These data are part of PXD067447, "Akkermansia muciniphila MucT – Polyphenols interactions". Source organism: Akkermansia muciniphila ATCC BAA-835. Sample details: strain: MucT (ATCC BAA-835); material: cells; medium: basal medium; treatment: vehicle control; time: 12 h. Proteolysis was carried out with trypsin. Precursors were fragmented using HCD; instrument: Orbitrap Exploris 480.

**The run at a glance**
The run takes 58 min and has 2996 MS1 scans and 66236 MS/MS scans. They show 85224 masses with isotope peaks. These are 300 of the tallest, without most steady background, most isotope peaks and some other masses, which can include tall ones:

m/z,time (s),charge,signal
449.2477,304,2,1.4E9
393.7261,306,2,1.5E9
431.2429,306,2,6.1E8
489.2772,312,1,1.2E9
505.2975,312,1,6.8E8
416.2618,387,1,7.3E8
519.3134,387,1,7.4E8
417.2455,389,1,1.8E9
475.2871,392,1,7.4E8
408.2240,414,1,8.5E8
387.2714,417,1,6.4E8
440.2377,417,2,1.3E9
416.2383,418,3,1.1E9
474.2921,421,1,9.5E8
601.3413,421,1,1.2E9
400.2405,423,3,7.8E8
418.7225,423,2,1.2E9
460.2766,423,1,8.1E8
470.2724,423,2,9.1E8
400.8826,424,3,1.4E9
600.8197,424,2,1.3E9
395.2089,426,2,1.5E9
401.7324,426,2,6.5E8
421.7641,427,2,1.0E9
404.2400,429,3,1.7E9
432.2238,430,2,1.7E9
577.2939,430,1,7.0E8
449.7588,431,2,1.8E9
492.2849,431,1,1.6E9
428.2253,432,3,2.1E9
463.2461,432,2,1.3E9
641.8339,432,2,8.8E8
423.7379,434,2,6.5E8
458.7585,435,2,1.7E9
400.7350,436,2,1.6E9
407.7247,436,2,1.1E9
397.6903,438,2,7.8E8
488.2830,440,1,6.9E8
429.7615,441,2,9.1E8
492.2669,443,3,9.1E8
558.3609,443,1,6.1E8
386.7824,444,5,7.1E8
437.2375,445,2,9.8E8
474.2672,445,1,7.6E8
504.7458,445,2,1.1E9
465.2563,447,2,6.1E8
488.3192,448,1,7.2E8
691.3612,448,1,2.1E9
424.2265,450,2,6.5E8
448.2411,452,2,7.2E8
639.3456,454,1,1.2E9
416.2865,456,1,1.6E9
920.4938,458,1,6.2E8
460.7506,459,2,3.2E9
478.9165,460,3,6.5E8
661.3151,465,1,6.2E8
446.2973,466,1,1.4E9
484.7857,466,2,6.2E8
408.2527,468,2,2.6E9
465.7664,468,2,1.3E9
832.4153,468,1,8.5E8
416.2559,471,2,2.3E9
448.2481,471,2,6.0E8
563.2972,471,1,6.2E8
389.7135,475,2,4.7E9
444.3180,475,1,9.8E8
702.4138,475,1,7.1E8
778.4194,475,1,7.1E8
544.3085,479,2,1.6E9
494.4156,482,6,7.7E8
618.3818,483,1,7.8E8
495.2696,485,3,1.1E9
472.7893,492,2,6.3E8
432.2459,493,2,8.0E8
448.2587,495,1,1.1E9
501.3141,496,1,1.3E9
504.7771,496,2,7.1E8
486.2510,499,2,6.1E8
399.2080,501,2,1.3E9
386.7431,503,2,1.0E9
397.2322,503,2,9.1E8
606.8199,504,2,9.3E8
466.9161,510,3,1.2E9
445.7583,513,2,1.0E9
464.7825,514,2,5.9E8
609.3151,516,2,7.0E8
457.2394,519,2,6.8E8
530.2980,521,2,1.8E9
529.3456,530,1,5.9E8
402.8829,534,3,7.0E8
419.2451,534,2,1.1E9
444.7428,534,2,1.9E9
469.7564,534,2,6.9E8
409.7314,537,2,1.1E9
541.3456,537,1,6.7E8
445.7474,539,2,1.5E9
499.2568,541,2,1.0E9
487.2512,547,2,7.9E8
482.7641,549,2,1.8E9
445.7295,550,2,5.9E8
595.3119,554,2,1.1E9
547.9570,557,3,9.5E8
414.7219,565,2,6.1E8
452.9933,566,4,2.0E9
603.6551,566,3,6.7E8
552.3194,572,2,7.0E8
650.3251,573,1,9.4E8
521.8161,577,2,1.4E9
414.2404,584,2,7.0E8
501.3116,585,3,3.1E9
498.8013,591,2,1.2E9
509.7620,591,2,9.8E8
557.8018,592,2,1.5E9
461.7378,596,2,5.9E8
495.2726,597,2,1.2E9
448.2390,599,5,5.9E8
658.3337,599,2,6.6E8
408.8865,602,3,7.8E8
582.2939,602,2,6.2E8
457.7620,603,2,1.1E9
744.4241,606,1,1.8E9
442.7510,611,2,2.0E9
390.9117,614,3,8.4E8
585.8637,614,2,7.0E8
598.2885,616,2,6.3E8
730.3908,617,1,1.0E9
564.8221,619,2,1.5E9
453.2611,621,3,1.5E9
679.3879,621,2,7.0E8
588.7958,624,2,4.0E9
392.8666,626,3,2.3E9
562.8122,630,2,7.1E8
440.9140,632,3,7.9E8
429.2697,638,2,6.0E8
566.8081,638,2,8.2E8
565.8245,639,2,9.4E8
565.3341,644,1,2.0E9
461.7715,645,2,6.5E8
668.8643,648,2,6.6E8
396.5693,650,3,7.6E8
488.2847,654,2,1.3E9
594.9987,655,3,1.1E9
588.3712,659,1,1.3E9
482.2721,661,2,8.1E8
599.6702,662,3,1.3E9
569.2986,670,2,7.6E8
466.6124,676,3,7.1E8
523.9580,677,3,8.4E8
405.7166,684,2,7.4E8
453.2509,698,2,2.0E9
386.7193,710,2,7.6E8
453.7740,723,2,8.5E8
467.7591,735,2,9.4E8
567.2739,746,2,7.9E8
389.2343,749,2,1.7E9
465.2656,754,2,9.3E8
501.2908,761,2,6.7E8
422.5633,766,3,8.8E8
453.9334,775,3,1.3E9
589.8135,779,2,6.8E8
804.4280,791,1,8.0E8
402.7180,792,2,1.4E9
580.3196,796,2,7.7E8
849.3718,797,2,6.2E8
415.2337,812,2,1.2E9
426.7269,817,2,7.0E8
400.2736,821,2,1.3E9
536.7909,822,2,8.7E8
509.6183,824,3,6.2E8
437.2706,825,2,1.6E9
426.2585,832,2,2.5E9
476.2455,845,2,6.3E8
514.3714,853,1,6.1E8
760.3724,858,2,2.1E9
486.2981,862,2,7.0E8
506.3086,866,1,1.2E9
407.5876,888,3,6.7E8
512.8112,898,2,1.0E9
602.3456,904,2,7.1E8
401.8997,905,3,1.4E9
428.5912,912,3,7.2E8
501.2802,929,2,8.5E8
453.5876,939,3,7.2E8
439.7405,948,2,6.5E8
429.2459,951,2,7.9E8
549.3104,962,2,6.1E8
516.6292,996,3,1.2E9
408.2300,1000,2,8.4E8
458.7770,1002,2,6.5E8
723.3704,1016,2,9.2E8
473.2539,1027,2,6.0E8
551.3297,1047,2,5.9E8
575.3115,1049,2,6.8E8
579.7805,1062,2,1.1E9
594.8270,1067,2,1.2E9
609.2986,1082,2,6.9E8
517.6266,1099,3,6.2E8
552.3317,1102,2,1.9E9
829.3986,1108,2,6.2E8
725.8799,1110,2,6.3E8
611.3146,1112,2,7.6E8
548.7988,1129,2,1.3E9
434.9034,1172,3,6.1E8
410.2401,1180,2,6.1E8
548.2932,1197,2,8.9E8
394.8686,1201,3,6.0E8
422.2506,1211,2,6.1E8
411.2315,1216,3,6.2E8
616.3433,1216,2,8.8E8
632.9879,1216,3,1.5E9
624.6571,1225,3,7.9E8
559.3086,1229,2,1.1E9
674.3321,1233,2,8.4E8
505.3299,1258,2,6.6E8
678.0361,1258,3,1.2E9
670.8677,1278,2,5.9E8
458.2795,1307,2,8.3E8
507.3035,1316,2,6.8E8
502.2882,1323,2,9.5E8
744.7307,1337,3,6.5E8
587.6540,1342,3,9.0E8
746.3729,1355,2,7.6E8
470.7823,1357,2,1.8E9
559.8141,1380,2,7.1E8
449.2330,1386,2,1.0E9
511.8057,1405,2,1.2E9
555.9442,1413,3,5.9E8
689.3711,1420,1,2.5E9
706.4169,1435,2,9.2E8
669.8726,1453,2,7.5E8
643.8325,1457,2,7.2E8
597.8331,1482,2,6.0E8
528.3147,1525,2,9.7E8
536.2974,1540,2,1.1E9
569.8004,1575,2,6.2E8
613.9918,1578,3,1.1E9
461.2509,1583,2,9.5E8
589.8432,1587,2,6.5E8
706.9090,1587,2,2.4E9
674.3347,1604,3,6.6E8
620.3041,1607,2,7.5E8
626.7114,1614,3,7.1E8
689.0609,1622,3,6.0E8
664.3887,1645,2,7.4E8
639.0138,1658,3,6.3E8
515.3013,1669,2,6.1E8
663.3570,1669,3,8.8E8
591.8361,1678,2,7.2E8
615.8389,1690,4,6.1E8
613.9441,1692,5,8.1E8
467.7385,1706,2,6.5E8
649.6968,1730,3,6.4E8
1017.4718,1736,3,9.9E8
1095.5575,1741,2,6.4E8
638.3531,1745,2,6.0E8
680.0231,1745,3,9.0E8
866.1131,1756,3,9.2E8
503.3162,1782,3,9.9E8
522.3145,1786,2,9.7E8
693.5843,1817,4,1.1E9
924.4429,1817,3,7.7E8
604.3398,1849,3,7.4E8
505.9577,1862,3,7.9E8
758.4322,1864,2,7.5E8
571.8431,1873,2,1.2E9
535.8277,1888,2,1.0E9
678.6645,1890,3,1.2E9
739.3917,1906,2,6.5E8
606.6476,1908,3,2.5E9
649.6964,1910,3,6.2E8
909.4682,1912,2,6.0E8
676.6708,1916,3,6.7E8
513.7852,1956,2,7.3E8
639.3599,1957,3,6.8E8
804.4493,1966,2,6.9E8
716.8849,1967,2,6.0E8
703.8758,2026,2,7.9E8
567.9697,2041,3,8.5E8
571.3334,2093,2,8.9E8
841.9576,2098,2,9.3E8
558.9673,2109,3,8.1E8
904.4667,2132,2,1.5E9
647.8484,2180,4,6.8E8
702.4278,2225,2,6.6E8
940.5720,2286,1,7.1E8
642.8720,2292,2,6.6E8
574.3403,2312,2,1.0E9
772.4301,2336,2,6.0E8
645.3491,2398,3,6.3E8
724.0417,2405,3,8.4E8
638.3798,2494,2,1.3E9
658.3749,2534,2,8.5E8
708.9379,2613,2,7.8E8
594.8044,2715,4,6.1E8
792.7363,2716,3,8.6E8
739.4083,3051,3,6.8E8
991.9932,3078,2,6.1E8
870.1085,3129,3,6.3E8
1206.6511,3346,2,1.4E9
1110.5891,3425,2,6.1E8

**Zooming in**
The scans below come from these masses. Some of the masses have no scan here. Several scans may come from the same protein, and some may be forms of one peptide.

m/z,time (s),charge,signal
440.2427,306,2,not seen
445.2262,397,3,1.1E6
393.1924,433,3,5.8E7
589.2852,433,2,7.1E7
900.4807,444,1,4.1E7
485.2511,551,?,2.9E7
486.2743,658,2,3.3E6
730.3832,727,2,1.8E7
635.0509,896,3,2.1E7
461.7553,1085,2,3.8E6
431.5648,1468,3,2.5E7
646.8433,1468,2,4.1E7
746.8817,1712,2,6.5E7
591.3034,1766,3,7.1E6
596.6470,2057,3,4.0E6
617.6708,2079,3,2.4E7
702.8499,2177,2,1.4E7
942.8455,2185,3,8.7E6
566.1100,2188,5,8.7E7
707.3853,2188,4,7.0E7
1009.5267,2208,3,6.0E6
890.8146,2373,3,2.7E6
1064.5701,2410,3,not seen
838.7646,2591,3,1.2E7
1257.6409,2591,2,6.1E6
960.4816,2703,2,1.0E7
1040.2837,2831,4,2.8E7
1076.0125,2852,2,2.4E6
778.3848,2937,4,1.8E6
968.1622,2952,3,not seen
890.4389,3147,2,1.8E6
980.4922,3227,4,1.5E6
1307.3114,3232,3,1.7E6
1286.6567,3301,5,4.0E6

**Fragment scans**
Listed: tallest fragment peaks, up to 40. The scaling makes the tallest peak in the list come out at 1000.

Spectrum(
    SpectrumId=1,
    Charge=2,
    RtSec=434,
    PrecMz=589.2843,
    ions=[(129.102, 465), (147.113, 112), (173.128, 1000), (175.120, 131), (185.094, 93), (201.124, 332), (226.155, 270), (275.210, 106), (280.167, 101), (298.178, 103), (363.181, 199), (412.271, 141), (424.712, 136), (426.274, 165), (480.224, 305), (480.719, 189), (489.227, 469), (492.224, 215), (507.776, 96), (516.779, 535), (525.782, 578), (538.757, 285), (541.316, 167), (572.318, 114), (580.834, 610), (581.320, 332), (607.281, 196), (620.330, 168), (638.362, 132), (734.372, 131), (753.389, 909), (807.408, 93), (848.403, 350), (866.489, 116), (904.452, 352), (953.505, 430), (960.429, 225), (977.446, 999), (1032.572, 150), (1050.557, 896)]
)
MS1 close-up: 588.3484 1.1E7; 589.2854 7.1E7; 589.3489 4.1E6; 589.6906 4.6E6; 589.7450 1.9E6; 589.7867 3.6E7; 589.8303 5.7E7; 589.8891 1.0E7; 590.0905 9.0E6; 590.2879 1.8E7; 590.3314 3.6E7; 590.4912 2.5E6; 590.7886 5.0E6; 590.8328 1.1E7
First choice: TVENNKEGMR [high, 99%]
From: Histidinol-phosphate aminotransferase (hisC, B2UPR9)
Peak labels: 173.128 a2, 175.120 y1, 201.124 b2, 363.181 y3, 424.712 y7++, 480.224 y8-H2O++, 480.719 y8-NH3++, 489.227 y8++, 492.224 y4, 538.757 y9++, 620.330 y5, 734.372 y6, 848.403 y7, 960.429 y8-NH3, 977.446 y8
Likely also present: KPSIPDEHKK [z=2] - 147.113 y1, 226.155 b2, 275.210 y2, 426.274 b4, 753.389 y6, 904.452 b8, 953.505 y8, 1050.557 y9

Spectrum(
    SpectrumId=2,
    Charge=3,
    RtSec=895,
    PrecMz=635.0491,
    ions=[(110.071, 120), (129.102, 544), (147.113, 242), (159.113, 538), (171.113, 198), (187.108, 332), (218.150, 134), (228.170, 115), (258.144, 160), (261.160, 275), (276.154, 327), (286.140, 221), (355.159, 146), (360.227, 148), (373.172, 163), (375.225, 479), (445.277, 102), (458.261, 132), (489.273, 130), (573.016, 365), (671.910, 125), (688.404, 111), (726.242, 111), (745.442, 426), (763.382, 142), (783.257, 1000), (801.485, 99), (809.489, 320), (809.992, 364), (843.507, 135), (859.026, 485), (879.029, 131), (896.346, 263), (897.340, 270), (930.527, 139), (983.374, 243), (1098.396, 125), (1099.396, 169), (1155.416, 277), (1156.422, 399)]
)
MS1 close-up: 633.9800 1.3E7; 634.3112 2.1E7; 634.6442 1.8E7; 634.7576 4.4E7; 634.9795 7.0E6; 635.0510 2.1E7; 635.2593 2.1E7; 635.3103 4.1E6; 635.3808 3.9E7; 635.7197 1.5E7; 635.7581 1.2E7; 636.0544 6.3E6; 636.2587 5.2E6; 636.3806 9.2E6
First choice: unassigned

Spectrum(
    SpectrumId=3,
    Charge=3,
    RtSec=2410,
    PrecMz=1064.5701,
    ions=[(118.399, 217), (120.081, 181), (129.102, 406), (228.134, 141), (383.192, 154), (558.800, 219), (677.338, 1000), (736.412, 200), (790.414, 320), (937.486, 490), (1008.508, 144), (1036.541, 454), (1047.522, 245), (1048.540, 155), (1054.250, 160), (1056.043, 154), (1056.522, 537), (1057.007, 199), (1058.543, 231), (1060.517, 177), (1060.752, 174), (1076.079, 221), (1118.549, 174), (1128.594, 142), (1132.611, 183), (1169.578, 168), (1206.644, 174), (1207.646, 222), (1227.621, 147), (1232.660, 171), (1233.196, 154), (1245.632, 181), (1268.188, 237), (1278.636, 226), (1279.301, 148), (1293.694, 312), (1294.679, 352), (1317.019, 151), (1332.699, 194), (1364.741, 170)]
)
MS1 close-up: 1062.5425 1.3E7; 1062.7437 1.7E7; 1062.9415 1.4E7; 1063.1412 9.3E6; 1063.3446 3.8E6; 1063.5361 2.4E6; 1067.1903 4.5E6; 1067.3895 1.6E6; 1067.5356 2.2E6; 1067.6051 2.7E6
First choice: GLTEEQASLLKGMVKNQASGIVFLPGYQGR [low, 60%]
From: VWFA domain-containing protein (Amuc_0136, B2ULT6), if the peptide is right
Peak labels: 120.081 imm. F, 383.192 b4-H2O, 677.338 y6, 790.414 y7, 937.486 y8, 1036.541 y9, 1132.611 y10-NH3, 1206.644 y11, 1207.646 y11 iso1, 1293.694 y12, 1364.741 y13

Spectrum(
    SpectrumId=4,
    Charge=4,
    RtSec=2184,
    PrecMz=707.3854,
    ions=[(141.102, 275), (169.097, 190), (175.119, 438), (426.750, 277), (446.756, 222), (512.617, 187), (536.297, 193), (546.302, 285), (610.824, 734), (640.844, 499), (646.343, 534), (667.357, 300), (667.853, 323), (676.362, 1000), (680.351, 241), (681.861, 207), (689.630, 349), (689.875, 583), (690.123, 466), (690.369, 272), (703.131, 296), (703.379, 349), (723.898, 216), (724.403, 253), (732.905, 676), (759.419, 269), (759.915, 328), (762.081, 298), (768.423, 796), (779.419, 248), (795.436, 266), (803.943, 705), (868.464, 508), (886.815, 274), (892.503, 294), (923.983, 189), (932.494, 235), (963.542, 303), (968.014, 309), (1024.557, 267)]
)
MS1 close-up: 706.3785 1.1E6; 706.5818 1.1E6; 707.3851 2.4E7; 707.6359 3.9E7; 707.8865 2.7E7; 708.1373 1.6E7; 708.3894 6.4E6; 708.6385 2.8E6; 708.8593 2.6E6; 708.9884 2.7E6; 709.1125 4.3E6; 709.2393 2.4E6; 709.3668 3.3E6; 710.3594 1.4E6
First choice: APFNLHVLAQEAALAALEDREHVRR [high, 99%]
From: Histidinol-phosphate aminotransferase (hisC, B2UPR9)
Peak labels: 141.102 a2, 169.097 b2, 175.119 y1, 426.750 y6++, 446.756 b8++, 512.617 y13+++, 536.297 y14+++, 546.302 b10++, 610.824 b11++, 640.844 y10++, 646.343 b12++, 667.357 y11-H2O++, 667.853 y11-NH3++, 676.362 y11++, 680.351 b6, 681.861 b13++, 703.131 p-NH3++++, 703.379 p-NH3++++ iso1, 723.898 y12-H2O++, 724.403 y12-H2O++ iso1, 732.905 y12++, 759.419 y13-H2O++, 759.915 y13-NH3++, 762.081 y20+++, 768.423 y13++, 779.419 b7, 795.436 y14-NH3++, 803.943 y14++, 868.464 y15++, 886.815 y23+++, 892.503 b8, 923.983 y16-NH3++, 932.494 y16++, 963.542 b9, 968.014 y17++, 1024.557 y18++

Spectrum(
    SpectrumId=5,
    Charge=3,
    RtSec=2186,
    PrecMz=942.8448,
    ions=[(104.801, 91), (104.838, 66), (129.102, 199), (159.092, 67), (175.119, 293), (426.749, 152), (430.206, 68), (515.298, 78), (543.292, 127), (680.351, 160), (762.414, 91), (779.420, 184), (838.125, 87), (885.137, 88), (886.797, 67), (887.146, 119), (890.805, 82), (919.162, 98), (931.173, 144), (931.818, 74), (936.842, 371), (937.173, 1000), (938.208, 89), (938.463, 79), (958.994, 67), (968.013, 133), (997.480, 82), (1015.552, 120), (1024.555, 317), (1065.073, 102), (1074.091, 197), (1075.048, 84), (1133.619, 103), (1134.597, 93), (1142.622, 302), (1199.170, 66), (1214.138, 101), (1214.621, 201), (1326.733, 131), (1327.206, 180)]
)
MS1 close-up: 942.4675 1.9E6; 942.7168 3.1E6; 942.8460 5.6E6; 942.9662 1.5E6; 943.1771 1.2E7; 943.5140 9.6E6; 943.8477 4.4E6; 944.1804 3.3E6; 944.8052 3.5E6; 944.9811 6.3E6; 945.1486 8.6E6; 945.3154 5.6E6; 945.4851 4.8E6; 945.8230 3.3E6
Same neutral mass as scan 4, at another charge and at about the same time. The peaks in common include that scan's b6, b7, y1, y6++, y17++ and y18++.
First choice: APFNLHVLAQEAALAALEDREHVRR [fairly high, 90%]
From: Histidinol-phosphate aminotransferase (hisC, B2UPR9)
Peak labels: 175.119 y1, 426.749 y6++, 430.206 b4, 515.298 a5, 543.292 b5, 680.351 b6, 779.420 b7, 919.162 y24+++, 936.842 p-H2O+++, 937.173 p-NH3+++, 968.013 y17++, 1015.552 y18-H2O++, 1024.555 y18++, 1074.091 y19++, 1133.619 y20-H2O++, 1142.622 y20++, 1199.170 y21++

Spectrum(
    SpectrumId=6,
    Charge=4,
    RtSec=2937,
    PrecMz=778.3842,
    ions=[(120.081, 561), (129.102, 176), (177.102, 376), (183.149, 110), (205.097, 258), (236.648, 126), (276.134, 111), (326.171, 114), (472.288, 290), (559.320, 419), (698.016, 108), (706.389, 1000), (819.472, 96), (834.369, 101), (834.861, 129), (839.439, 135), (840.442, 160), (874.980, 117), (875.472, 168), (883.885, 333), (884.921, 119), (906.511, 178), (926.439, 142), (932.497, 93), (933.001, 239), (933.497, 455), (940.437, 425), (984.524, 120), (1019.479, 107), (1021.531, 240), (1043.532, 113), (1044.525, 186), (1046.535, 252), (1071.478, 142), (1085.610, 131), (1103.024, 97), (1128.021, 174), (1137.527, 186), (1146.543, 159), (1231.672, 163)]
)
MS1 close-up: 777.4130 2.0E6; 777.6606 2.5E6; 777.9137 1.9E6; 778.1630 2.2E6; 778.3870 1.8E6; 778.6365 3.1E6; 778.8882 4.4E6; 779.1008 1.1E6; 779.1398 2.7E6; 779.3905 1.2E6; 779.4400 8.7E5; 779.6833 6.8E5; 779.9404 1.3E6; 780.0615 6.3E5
First choice: unknown

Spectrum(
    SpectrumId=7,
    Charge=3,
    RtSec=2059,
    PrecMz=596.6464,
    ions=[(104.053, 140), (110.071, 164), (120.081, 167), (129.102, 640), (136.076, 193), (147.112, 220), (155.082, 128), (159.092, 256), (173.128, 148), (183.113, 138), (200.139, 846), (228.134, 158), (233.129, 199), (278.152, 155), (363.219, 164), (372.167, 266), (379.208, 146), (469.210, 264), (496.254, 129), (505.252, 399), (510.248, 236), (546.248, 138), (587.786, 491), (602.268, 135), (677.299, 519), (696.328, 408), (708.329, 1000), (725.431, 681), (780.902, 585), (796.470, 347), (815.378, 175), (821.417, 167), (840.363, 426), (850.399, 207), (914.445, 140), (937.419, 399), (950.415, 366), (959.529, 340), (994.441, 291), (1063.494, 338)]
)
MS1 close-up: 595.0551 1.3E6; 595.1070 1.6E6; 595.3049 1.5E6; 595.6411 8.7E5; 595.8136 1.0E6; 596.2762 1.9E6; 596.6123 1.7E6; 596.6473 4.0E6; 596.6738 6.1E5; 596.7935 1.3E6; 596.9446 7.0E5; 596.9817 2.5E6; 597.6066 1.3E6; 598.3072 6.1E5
First choice: NLPGFNWYAPVERPK [fairly high, 90%]
From: VWFA domain-containing protein (Amuc_0136, B2ULT6)
Peak labels: 120.081 imm. F, 129.102 y1-H2O, 136.076 imm. Y, 147.112 y1, 159.092 imm. W, 200.139 a2, 228.134 b2, 363.219 y6++, 602.268 int PGFNW, 725.431 y6, 780.902 y13++, 796.470 y7, 821.417 b14++, 959.529 y8, 1063.494 b9

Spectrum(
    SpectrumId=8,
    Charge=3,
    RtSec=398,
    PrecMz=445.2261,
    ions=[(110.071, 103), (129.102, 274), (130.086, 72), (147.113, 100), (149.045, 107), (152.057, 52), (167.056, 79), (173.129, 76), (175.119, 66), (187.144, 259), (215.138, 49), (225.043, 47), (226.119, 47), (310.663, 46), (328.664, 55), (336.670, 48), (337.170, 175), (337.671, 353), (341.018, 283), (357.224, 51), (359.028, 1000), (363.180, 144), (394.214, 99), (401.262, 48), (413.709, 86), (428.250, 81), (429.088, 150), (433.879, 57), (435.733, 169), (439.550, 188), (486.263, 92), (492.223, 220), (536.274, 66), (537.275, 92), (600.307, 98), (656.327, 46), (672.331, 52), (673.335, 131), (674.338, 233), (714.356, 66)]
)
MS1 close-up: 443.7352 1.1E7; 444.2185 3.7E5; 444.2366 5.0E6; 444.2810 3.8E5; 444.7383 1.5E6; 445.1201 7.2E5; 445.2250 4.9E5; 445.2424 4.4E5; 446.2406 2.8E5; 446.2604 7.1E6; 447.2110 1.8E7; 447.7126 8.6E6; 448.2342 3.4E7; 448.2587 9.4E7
Compared with scan 1, this peptide measures about 156.10 Da heavier. The peaks in common include scan 1's y1, y3 and y4. Shifted by that mass: scan 1's b2 to 357.224 (b3 here).
First choice: RTVENNKEGMR [high, 99%]
From: Histidinol-phosphate aminotransferase (hisC, B2UPR9)
Peak labels: 175.119 y1, 310.663 y5++, 357.224 b3, 363.180 y3, 439.550 p-NH3+++, 486.263 b4, 492.223 y4, 600.307 b5, 714.356 b6

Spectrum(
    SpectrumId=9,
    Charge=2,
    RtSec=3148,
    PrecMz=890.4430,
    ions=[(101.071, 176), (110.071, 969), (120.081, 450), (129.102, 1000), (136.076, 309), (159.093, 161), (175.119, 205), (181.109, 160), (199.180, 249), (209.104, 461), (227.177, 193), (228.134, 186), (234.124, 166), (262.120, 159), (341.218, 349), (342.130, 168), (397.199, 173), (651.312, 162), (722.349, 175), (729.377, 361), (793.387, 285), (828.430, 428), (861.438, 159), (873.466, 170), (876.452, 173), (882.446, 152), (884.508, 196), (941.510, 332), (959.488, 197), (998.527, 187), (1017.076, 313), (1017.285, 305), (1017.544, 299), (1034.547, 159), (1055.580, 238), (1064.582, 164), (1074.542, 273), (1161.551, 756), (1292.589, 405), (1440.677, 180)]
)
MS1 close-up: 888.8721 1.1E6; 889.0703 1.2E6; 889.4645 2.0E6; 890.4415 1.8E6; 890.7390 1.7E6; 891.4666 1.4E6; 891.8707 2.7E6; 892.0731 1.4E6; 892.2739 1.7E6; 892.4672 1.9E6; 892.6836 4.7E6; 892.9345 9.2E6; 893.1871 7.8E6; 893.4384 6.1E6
First choice: ILNFMSDVEQELWR [high, 98%]
From: Glutamine synthetase catalytic region (Amuc_1252, B2URJ2)
Peak labels: 101.071 imm. Q, 120.081 imm. F, 159.093 imm. W, 175.119 y1, 199.180 a2, 227.177 b2, 341.218 b3, 959.488 y7, 1074.542 y8, 1161.551 y9, 1292.589 y10

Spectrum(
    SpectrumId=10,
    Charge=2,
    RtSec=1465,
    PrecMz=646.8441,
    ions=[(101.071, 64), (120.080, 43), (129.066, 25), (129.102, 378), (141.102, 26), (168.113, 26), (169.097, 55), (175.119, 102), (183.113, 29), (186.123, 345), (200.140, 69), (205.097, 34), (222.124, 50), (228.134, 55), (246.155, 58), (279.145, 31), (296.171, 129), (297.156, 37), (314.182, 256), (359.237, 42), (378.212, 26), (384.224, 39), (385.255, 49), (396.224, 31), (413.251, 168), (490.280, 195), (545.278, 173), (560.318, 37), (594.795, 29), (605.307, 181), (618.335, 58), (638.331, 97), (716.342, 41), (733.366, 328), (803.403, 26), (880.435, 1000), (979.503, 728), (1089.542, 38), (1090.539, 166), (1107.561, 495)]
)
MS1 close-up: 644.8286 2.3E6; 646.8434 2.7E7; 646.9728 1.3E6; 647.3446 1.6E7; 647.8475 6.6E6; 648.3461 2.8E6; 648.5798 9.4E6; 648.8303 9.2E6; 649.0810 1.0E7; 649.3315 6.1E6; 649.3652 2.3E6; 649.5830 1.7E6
First choice: GKQVFQDMLAR [high, 99%]
From: Histidinol-phosphate aminotransferase (hisC, B2UPR9)
Peak labels: 101.071 imm. Q, 120.080 imm. F, 168.113 b2-H2O, 169.097 b2-NH3, 175.119 y1, 186.123 b2, 200.140 int QV-CO, 228.134 int QV, 246.155 y2, 296.171 b3-H2O, 297.156 b3-NH3, 314.182 b3, 359.237 y3, 385.255 a4, 396.224 b4-NH3, 413.251 b4, 490.280 y4, 545.278 y9-H2O++, 560.318 b5, 605.307 y5, 618.335 y10++, 638.331 p-NH3++, 716.342 y6-NH3, 733.366 y6, 803.403 b7, 880.435 y7, 979.503 y8, 1089.542 y9-H2O, 1090.539 y9-NH3, 1107.561 y9

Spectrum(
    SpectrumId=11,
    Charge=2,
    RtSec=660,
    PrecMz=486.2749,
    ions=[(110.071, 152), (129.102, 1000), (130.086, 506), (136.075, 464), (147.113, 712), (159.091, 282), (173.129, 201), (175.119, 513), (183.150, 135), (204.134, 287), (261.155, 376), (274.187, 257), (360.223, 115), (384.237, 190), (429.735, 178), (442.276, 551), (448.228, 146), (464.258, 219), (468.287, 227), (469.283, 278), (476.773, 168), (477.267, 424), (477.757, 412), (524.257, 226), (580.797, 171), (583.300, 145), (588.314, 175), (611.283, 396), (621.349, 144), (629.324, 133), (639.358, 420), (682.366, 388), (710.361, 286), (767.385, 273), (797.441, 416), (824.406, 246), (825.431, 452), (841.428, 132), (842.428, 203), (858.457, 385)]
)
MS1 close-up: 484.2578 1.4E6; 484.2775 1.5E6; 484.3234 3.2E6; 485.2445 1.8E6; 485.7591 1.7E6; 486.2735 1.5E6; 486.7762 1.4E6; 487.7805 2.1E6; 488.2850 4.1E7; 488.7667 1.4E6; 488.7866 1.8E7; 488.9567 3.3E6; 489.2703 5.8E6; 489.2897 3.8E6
First choice: INRPGTWK [high, 99%]
From: VWFA domain-containing protein (Amuc_0136, B2ULT6)
Peak labels: 129.102 y1-H2O, 130.086 y1-NH3, 147.113 y1, 159.091 imm. W, 384.237 b3, 429.735 y7++, 464.258 b4-NH3, 477.267 p-H2O++, 477.757 p-NH3++, 588.314 y5, 621.349 b6-H2O, 639.358 b6, 797.441 a7, 825.431 b7, 841.428 y7-NH3, 858.457 y7

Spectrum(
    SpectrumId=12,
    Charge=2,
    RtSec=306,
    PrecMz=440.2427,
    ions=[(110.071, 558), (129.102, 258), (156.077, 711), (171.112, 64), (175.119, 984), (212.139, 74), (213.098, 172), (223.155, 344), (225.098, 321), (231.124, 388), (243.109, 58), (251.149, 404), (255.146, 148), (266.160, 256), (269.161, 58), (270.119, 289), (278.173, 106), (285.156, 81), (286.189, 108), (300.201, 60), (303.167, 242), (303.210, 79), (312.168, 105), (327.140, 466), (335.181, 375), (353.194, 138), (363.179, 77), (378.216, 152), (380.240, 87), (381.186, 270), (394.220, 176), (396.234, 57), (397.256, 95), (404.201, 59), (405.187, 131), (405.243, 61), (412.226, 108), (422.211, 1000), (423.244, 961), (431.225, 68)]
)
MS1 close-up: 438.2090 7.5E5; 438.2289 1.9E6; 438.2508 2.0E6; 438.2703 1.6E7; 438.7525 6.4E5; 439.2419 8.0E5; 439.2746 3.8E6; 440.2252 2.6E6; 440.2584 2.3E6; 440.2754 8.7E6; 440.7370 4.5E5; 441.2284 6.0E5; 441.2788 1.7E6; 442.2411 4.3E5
First choice: no confident match

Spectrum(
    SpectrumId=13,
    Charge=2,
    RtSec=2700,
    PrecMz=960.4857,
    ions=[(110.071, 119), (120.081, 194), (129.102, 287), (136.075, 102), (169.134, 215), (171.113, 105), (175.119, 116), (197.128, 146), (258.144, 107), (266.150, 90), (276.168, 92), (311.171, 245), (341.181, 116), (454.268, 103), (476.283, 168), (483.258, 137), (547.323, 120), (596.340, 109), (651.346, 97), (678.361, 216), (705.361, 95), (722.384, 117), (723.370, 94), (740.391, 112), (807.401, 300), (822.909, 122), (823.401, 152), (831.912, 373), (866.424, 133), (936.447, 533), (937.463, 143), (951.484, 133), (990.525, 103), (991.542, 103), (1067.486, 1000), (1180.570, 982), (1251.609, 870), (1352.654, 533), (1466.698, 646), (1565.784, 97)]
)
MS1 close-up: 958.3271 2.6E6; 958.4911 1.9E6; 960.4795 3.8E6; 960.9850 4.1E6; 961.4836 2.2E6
First choice: IGSPVNTALMEEMASITR [high, 99%]
From: VWFA domain-containing protein (Amuc_0136, B2ULT6)
Peak labels: 169.134 int PV-CO, 171.113 b2, 175.119 y1, 197.128 int PV, 258.144 b3, 276.168 y2, 311.171 int PVN, 341.181 int GSPV, 454.268 b5, 476.283 y4, 483.258 int PVNTA, 547.323 y5, 596.340 int PVNTAL, 651.346 b7-H2O, 678.361 y6, 722.384 b8-H2O, 723.370 b8-NH3, 740.391 b8, 807.401 y7, 822.909 y15-H2O++, 823.401 y15-NH3++, 831.912 y15++, 866.424 y16-H2O++, 936.447 y8, 951.484 p-H2O++, 1067.486 y9, 1180.570 y10, 1251.609 y11, 1352.654 y12, 1466.698 y13

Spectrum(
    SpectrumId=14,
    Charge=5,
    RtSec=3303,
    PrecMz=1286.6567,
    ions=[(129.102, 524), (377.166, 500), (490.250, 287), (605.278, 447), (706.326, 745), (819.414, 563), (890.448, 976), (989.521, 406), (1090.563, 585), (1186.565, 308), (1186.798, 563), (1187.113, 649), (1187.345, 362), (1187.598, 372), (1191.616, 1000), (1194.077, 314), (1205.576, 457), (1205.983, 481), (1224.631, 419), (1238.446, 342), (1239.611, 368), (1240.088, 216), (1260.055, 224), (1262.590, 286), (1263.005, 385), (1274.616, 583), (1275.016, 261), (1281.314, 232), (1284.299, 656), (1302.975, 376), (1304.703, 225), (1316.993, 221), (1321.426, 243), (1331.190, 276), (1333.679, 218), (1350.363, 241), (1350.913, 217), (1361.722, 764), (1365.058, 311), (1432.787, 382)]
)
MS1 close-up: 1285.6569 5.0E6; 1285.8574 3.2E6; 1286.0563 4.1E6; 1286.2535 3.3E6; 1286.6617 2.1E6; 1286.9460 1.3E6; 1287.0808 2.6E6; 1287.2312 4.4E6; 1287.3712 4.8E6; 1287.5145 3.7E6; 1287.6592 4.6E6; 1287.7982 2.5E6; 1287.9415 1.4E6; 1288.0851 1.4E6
First choice: no reliable match

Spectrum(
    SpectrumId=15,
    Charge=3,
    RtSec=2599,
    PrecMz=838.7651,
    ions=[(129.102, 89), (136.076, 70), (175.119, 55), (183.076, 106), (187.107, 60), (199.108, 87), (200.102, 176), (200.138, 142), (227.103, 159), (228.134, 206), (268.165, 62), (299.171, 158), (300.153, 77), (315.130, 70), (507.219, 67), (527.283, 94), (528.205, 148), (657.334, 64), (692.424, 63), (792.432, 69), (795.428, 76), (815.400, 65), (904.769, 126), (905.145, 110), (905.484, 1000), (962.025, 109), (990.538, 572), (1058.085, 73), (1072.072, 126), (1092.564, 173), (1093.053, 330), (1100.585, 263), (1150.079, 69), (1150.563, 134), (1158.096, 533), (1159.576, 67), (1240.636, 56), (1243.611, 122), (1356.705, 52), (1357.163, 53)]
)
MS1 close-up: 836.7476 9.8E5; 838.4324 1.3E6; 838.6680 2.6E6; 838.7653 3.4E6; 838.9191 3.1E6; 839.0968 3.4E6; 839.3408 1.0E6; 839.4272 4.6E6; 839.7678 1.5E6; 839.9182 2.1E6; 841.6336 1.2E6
First choice: AQDGYGLPEWIRISIGTPAENAR [fairly high, 90%]
From: Histidinol-phosphate aminotransferase (hisC, B2UPR9)
Peak labels: 136.076 imm. Y, 175.119 y1, 183.076 b2-NH3, 199.108 int TP, 200.102 b2, 227.103 int PE, 268.165 int GLP, 315.130 b3, 657.334 y6, 792.432 y14++, 815.400 y8, 905.484 y16++, 962.025 y17++, 990.538 y18++, 1072.072 y19++, 1100.585 y20++, 1158.096 y21++

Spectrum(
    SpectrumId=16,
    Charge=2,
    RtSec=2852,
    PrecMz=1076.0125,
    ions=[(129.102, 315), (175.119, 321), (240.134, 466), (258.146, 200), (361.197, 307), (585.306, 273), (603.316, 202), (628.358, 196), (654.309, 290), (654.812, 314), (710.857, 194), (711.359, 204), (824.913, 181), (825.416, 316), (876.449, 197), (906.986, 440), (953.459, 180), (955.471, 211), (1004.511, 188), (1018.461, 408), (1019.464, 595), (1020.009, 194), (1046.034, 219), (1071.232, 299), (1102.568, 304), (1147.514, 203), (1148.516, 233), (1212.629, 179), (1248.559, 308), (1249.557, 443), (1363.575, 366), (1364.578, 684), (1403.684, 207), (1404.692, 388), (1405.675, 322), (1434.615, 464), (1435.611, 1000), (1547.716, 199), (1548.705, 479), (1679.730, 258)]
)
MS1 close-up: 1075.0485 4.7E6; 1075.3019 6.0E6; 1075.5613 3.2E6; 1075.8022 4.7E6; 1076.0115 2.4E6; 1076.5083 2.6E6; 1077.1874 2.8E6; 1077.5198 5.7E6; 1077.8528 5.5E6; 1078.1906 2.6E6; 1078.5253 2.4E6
First choice: GSLLTMLADTEGENEEVWR with an M+1 precursor [high, 99%]
From: VWFA domain-containing protein (Amuc_0136, B2ULT6)
Peak labels: 175.119 y1, 240.134 b3-H2O, 258.146 b3, 361.197 y2, 585.306 b6-H2O, 603.316 b6, 1018.461 y8, 1019.464 y8 iso1, 1147.514 y9, 1148.516 y9 iso1, 1248.559 y10, 1249.557 y10 iso1, 1363.575 y11, 1364.578 y11 iso1, 1434.615 y12, 1435.611 y12 iso1, 1547.716 y13

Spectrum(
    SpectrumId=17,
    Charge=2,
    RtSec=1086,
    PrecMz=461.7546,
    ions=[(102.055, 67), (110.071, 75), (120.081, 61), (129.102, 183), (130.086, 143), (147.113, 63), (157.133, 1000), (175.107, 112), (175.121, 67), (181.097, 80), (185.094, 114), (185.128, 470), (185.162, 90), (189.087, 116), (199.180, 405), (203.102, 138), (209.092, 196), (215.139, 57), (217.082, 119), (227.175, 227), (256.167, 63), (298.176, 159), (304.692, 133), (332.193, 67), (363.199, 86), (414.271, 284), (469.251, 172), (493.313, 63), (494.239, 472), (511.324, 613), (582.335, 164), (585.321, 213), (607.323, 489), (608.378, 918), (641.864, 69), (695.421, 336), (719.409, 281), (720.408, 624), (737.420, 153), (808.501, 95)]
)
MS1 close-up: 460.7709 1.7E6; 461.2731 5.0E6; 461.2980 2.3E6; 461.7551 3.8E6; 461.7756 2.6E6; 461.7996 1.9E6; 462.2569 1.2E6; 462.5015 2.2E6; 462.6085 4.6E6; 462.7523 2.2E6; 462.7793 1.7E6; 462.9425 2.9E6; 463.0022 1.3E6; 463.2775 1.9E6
First choice: TTLIMTSR [high, 99%]
From: VWFA domain-containing protein (Amuc_0136, B2ULT6)
Peak labels: 175.107 a2, 175.121 y1, 185.094 b2-H2O, 203.102 b2, 298.176 b3-H2O, 363.199 y3, 494.239 y4, 607.323 y5, 720.408 y6
Likely also present: LLLLHQGK [z=2] - 147.113 y1, 227.175 b2, 332.193 y3, 469.251 y4, 582.335 y5, 695.421 y6, 808.501 y7

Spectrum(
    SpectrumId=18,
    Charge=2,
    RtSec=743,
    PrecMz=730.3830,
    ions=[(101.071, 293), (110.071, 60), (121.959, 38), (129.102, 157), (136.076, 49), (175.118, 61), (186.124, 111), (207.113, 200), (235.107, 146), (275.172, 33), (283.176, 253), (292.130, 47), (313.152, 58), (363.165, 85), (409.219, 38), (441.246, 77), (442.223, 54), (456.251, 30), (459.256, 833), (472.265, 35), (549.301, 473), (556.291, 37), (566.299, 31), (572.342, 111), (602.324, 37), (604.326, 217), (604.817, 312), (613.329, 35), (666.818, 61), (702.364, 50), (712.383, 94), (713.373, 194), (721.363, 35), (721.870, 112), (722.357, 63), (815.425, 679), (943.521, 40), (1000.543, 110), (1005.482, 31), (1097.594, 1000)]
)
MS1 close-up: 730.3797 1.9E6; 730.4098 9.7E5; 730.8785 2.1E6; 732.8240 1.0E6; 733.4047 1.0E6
First choice: AYQPGKPIEETAR [high, 99%]
From: Histidinol-phosphate aminotransferase (hisC, B2UPR9)
Peak labels: 101.071 imm. Q, 136.076 imm. Y, 175.118 y1, 186.124 int GK, 207.113 a2, 235.107 b2, 283.176 int PGK, 292.130 int YQ, 363.165 b3, 472.265 y8++, 549.301 y10++, 604.326 y11-H2O++, 604.817 y11-NH3++, 613.329 y11++, 721.870 p-NH3++, 815.425 y7, 943.521 y8, 1000.543 y9, 1097.594 y10

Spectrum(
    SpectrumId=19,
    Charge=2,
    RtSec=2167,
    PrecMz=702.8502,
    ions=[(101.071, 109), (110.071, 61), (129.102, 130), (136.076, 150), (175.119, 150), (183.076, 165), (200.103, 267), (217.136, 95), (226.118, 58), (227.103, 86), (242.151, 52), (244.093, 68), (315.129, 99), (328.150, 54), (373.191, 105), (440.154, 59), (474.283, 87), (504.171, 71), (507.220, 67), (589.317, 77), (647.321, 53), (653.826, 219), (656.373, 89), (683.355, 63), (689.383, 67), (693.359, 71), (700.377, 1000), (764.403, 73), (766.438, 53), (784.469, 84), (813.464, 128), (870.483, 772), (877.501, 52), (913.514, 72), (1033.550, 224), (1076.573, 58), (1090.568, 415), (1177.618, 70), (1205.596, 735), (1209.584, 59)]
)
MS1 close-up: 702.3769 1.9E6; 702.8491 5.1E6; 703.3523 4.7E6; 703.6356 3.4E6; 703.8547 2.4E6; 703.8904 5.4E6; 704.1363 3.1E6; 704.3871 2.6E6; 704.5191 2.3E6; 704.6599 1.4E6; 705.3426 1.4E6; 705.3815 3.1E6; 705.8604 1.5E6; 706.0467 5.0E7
Compared with scan 15, the neutral mass is about 1109.59 Da lighter. The peaks in common include scan 15's b2, b3 and y1.
First choice: AQDGYGLPEWIR [high, 99%]
From: Histidinol-phosphate aminotransferase (hisC, B2UPR9)
Peak labels: 101.071 imm. Q, 136.076 imm. Y, 175.119 y1, 183.076 b2-NH3, 200.103 b2, 227.103 int PE, 244.093 int QD, 315.129 b3, 474.283 y3, 683.355 y5-NH3, 700.377 y5, 813.464 y6, 870.483 y7, 1033.550 y8, 1090.568 y9, 1205.596 y10

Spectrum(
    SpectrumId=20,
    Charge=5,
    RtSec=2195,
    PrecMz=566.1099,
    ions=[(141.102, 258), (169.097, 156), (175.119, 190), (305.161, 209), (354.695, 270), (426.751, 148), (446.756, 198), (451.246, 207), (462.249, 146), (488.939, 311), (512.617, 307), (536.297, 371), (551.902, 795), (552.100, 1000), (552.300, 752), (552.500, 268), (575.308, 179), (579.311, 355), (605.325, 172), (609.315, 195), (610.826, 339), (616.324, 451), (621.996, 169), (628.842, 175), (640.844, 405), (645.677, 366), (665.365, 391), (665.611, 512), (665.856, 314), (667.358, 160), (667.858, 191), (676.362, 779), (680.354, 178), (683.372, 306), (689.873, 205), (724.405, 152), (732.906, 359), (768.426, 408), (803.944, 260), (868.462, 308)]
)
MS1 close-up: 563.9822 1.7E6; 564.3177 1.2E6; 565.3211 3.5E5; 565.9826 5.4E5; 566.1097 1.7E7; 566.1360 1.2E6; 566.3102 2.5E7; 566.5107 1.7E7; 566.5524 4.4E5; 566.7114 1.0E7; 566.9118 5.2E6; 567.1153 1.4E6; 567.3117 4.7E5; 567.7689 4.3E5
Same neutral mass as scan 5, at another charge and at about the same time. The peaks in common include that scan's b6, y1 and y6++.
First choice: APFNLHVLAQEAALAALEDREHVRR [high, 99%]
From: Histidinol-phosphate aminotransferase (hisC, B2UPR9)
Peak labels: 141.102 a2, 169.097 b2, 175.119 y1, 426.751 y6++, 446.756 b8++, 451.246 y11+++, 488.939 y12+++, 512.617 y13+++, 536.297 y14+++, 551.902 y24^5, 552.100 y24^5 iso1, 552.300 y24^5 iso2, 552.500 y24^5 iso3, 579.311 y15+++, 605.325 y9++, 609.315 int PFNLH, 610.826 b11++, 621.996 y16+++, 640.844 y10++, 645.677 y17+++, 667.358 y11-H2O++, 667.858 y11-H2O++ iso1, 676.362 y11++, 680.354 b6, 683.372 y18+++, 732.906 y12++, 768.426 y13++, 803.944 y14++, 868.462 y15++

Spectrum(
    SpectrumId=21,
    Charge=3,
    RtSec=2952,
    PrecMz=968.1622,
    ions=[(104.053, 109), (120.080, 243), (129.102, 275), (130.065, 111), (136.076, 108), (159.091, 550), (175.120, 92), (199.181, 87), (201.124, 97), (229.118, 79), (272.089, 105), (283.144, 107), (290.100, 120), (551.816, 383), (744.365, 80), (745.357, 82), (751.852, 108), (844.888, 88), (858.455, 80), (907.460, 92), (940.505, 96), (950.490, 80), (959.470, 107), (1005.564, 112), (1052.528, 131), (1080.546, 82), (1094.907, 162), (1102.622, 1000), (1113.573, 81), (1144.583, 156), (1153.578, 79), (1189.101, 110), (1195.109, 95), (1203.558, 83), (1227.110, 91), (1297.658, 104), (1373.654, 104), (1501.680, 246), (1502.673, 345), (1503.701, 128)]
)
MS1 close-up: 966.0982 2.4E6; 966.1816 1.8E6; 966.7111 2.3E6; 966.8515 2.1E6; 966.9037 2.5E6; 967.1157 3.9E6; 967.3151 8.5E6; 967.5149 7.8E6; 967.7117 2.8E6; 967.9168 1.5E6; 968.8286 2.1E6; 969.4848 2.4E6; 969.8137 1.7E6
First choice: FYEQAFREMGLEWIPSQGNFILVK [low, 60%]
From: Histidinol-phosphate aminotransferase (hisC, B2UPR9), if the peptide is right
Peak labels: 104.053 imm. M, 120.080 imm. F, 129.102 y1-H2O, 136.076 imm. Y, 159.091 imm. W, 283.144 a2, 551.816 y10++, 1005.564 y9, 1102.622 y10, 1501.680 b12, 1502.673 b12 iso1

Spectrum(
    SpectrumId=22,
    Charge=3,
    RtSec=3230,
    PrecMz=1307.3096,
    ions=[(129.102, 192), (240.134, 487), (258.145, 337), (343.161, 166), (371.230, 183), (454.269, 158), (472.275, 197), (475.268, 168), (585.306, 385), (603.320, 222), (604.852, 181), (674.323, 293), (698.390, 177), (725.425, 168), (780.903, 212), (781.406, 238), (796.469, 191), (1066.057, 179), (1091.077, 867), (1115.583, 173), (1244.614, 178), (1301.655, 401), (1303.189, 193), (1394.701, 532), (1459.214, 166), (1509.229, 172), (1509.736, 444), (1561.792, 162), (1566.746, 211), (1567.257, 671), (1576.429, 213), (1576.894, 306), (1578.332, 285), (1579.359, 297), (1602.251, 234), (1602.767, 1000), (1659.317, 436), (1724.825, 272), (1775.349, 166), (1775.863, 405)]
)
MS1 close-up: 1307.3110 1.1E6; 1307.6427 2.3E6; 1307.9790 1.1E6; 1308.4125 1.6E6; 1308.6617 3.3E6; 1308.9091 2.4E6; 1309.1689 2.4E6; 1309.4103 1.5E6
First choice: GSLLTMLADTEGENEEVWRNLPGFN(+0.98)WYAPVERPK [medium, 65%]; GSLLTMLADTEGENEEVWRN(+0.98)LPGFNWYAPVERPK [very low, 10%]
The site of the modification is ambiguous.
From: VWFA domain-containing protein (Amuc_0136, B2ULT6), if the peptide is right
Peak labels (best match): 129.102 y1-H2O, 240.134 b3-H2O, 258.145 b3, 371.230 b4, 454.269 b5-H2O, 472.275 b5, 585.306 b6-H2O, 603.320 b6, 698.390 b7-H2O, 725.425 y6, 781.406 y13++, 796.469 y7, 1066.057 y17++, 1115.583 y18++, 1244.614 y20++, 1301.655 y21++, 1394.701 y23++, 1459.214 y24++, 1509.736 y25++, 1561.792 y13, 1567.257 y26++, 1602.767 y27++, 1659.317 y28++, 1724.825 y29++, 1775.349 y30++, 1775.863 y30++ iso1

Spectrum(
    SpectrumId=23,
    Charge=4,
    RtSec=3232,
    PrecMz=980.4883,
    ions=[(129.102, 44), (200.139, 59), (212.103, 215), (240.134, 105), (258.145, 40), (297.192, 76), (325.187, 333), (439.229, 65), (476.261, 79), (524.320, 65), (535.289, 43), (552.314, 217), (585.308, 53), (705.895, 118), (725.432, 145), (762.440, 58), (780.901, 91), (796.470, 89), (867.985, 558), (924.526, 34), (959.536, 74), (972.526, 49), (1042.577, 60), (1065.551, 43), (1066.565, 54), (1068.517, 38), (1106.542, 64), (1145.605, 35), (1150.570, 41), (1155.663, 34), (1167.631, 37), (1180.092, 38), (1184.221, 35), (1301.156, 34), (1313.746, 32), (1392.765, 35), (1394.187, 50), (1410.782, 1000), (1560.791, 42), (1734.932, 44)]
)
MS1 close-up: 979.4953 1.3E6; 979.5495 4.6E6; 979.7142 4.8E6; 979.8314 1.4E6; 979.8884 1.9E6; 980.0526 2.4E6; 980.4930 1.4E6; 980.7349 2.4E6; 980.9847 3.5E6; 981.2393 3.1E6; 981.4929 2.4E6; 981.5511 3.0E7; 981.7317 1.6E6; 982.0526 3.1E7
Relative to scan 7, this peptide measures about 2131.01 Da heavier. The peaks in common include scan 7's y6, y7, y8 and y13++.
First choice: GSLLTMLADTEGENEEVWRNLPGFNWYAPVERPK [fairly high, 90%]
From: VWFA domain-containing protein (Amuc_0136, B2ULT6)
Peak labels: 129.102 y1-H2O, 240.134 b3-H2O, 258.145 b3, 325.187 int NLP, 585.308 b6-H2O, 725.432 y6, 780.901 y13++, 796.470 y7, 959.536 y8, 972.526 y16++, 1065.551 y17++, 1068.517 y27+++, 1145.605 y9, 1301.156 y21++, 1394.187 y23++, 1560.791 y13

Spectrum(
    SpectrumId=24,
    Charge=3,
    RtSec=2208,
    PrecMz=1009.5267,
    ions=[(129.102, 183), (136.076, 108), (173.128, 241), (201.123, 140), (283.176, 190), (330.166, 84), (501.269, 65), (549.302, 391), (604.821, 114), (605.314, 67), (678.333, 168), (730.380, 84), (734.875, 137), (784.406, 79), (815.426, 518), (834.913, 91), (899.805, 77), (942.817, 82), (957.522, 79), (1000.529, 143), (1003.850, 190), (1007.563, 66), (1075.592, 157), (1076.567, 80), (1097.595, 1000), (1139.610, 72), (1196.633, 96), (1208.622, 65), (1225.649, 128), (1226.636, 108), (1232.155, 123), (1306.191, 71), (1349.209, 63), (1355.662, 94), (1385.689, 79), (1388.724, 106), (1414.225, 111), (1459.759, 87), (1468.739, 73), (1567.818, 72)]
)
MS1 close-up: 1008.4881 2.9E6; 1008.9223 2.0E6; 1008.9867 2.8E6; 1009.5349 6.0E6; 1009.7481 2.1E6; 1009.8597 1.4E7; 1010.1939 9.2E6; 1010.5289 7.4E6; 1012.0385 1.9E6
Compared with scan 18, the neutral mass is about 1566.81 Da heavier. Shared peaks include that scan's y7, y9, y10 and y10++.
First choice: SIESFANQHVLELVAYQPGKPIEETAR [high, 99%]
From: Histidinol-phosphate aminotransferase (hisC, B2UPR9)
Peak labels: 136.076 imm. Y, 173.128 a2, 201.123 b2, 283.176 int PGK, 330.166 b3, 549.302 y10++, 604.821 y11-NH3++, 678.333 b12++, 730.380 y13++, 734.875 b13++, 784.406 b14++, 815.426 y7, 899.805 y24+++, 942.817 y25+++, 957.522 y17++, 1000.529 y9, 1003.850 p-NH3+++, 1075.592 y19++, 1097.595 y10, 1139.610 y20++, 1196.633 y21++, 1208.622 b11-H2O, 1225.649 y11, 1232.155 y22++, 1349.209 y24++, 1355.662 b12, 1388.724 y12, 1459.759 y13, 1468.739 b13, 1567.818 b14

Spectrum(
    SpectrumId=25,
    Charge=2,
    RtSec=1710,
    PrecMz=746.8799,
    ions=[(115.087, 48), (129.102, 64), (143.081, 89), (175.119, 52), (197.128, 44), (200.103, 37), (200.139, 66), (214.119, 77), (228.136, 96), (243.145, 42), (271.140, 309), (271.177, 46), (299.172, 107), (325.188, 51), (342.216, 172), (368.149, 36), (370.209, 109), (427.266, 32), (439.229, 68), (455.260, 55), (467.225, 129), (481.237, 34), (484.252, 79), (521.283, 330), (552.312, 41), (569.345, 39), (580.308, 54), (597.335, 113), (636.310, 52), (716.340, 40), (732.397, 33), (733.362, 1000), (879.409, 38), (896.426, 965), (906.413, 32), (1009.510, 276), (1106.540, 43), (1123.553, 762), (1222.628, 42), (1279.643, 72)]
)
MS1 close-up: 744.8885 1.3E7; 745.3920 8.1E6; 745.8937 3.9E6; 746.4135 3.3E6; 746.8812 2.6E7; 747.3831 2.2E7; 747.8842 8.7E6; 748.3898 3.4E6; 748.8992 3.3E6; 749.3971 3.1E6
First choice: AAAGVNIYPDGAAFR [high, 99%]
From: Histidinol-phosphate aminotransferase (hisC, B2UPR9)
Peak labels: 115.087 a2, 143.081 b2, 175.119 y1, 200.103 int AAG, 200.139 int NI-CO, 214.119 b3, 228.136 int NI, 243.145 a4, 271.140 b4, 299.172 int AAGV, 342.216 a5, 370.209 b5, 467.225 b6-NH3, 484.252 b6, 521.283 y5, 569.345 a7, 580.308 b7-NH3, 597.335 b7, 636.310 y6, 716.340 y7-NH3, 733.362 y7, 896.426 y8, 1009.510 y9, 1123.553 y10, 1222.628 y11, 1279.643 y12

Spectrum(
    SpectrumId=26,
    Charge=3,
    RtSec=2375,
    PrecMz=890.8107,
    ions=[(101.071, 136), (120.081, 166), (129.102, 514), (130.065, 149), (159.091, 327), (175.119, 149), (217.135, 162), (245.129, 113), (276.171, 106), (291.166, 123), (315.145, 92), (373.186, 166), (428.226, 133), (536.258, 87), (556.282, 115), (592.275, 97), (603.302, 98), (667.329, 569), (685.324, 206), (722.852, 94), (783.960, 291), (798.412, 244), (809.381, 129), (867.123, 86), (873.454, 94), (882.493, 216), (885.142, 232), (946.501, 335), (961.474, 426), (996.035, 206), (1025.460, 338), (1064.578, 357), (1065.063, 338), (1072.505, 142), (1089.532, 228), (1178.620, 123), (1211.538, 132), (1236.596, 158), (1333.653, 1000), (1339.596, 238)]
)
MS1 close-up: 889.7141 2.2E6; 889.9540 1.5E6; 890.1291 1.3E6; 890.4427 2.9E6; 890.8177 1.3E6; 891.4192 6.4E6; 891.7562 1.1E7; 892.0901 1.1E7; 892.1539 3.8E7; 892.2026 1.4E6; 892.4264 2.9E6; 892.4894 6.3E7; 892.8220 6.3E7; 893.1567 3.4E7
Compared with scan 5, this peptide measures about 156.10 Da lighter. The peaks in common include scan 5's y1. Moved by the same mass, divided by the ion's charge: that scan's y18++ to 946.501 (y17++ here), y19++ to 996.035 (y18++ here), y20++ to 1064.578 (y19++ here).
First choice: APFNLHVLAQEAALAALEDREHVR [low, 60%]
From: Histidinol-phosphate aminotransferase (hisC, B2UPR9), if the peptide is right
Peak labels: 101.071 imm. Q, 120.081 imm. F, 175.119 y1, 885.142 p-NH3+++, 946.501 y17++, 996.035 y18++, 1064.578 y19++

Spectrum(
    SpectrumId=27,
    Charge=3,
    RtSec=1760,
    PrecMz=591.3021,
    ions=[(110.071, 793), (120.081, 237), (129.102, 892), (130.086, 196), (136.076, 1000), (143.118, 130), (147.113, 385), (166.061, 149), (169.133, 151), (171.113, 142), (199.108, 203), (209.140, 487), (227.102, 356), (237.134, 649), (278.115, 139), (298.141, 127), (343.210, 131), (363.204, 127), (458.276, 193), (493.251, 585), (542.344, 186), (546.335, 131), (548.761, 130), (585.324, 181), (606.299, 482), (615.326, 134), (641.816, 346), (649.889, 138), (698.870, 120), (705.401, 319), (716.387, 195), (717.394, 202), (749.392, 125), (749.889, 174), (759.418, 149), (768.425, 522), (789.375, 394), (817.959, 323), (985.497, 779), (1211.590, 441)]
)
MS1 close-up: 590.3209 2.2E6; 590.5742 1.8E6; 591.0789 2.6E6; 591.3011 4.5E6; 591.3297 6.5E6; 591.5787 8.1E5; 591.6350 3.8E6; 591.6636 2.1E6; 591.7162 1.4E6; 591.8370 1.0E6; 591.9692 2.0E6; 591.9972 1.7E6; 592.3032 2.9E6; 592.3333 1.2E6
First choice: VGYGIAPEPVC(+71.04)SMLHK [low, 40%]
From: Histidinol-phosphate aminotransferase (hisC, B2UPR9), if the peptide is right
Peak labels: 110.071 imm. H, 129.102 a2, 130.086 y1-NH3, 136.076 imm. Y, 143.118 int GI-CO, 147.113 y1, 171.113 int GI, 199.108 int PE-CO, 227.102 int PE, 278.115 int GYG, 298.141 int APE, 493.251 y8++, 606.299 y10++, 615.326 y5, 641.816 y11++, 789.375 y6, 985.497 y8, 1211.590 y10

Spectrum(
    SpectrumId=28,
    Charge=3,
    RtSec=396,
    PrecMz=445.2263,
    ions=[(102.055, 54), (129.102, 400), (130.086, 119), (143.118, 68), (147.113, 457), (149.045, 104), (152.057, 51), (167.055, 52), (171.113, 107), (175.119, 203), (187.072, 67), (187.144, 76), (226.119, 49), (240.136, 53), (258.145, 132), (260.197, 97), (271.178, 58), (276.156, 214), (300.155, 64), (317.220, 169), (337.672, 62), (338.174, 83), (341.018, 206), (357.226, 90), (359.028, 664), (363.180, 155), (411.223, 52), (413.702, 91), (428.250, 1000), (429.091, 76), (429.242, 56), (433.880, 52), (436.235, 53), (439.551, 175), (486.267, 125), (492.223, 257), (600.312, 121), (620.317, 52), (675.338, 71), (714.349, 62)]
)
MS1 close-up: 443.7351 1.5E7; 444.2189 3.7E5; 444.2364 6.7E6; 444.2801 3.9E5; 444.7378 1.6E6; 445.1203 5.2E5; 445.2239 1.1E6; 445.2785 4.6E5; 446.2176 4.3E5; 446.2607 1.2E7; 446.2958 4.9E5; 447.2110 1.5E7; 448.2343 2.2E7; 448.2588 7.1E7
The same precursor as scan 8 and at about the same time. Shared peaks include scan 8's b3, b4, b5, b6, y1, y3 and y4.
First choice: RTVENNKEGMR [high, 99%]
From: Histidinol-phosphate aminotransferase (hisC, B2UPR9)
Peak labels: 102.055 imm. E, 175.119 y1, 357.226 b3, 363.180 y3, 439.551 p-NH3+++, 486.267 b4, 492.223 y4, 600.312 b5, 620.317 y5, 714.349 b6

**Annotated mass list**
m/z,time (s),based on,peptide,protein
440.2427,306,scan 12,unknown,-
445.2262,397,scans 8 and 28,RTVENNKEGMR,hisC
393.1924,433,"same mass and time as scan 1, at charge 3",TVENNKEGMR,hisC
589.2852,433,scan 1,TVENNKEGMR,hisC
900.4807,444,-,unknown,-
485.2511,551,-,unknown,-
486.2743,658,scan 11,INRPGTWK,VWFA domain-containing protein (B2ULT6)
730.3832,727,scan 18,AYQPGKPIEETAR,hisC
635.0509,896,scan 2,unknown,-
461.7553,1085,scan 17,TTLIMTSR,VWFA domain-containing protein (B2ULT6)
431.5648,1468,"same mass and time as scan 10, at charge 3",GKQVFQDMLAR,hisC
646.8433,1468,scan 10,GKQVFQDMLAR,hisC
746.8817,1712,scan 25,AAAGVNIYPDGAAFR,hisC
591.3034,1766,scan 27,VGYGIAPEPVC(+71.04)SMLHK (only a guess),"hisC, if the peptide is right"
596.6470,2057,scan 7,NLPGFNWYAPVERPK,VWFA domain-containing protein (B2ULT6)
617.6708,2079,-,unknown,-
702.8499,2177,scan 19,AQDGYGLPEWIR,hisC
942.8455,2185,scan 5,APFNLHVLAQEAALAALEDREHVRR,hisC
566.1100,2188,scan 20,APFNLHVLAQEAALAALEDREHVRR,hisC
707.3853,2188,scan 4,APFNLHVLAQEAALAALEDREHVRR,hisC
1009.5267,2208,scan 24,SIESFANQHVLELVAYQPGKPIEETAR,hisC
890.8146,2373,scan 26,APFNLHVLAQEAALAALEDREHVR (uncertain),"hisC, if the peptide is right"
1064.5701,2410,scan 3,GLTEEQASLLKGMVKNQASGIVFLPGYQGR (uncertain),"VWFA domain-containing protein (B2ULT6), if the peptide is right"
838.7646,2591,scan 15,AQDGYGLPEWIRISIGTPAENAR,hisC
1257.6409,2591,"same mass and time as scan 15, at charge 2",AQDGYGLPEWIRISIGTPAENAR,hisC
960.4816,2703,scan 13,IGSPVNTALMEEMASITR,VWFA domain-containing protein (B2ULT6)
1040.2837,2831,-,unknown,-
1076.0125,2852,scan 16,GSLLTMLADTEGENEEVWR with an M+1 precursor,VWFA domain-containing protein (B2ULT6)
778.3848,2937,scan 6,unknown,-
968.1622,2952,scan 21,FYEQAFREMGLEWIPSQGNFILVK (uncertain),"hisC, if the peptide is right"
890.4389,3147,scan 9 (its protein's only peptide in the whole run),ILNFMSDVEQELWR,Glutamine synthetase catalytic region (B2URJ2) (rests on one peptide)
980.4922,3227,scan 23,GSLLTMLADTEGENEEVWRNLPGFNWYAPVERPK,VWFA domain-containing protein (B2ULT6)
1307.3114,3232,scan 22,GSLLTMLADTEGENEEVWRNLPGFN(+0.98)WYAPVERPK (uncertain),"VWFA domain-containing protein (B2ULT6), if the peptide is right"
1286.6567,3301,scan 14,unknown,-

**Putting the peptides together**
- Scans 1, 4, 5, 8, 10, 15, 18, 19, 20, 24, 25 and 28: 9 peptides of Histidinol-phosphate aminotransferase (hisC, B2UPR9). These scans cover residues 2-28, 60-74, 254-288, 316-326 and 332-354 of its 363 residues. Scans 21, 26 and 27 may belong here too.
- Scans 7, 11, 13, 16, 17 and 23: 6 peptides of VWFA domain-containing protein (Amuc_0136, B2ULT6). These scans cover residues 235-242, 449-482, 623-630 and 657-674 of its 732 residues. Scans 3 and 22 may belong here too.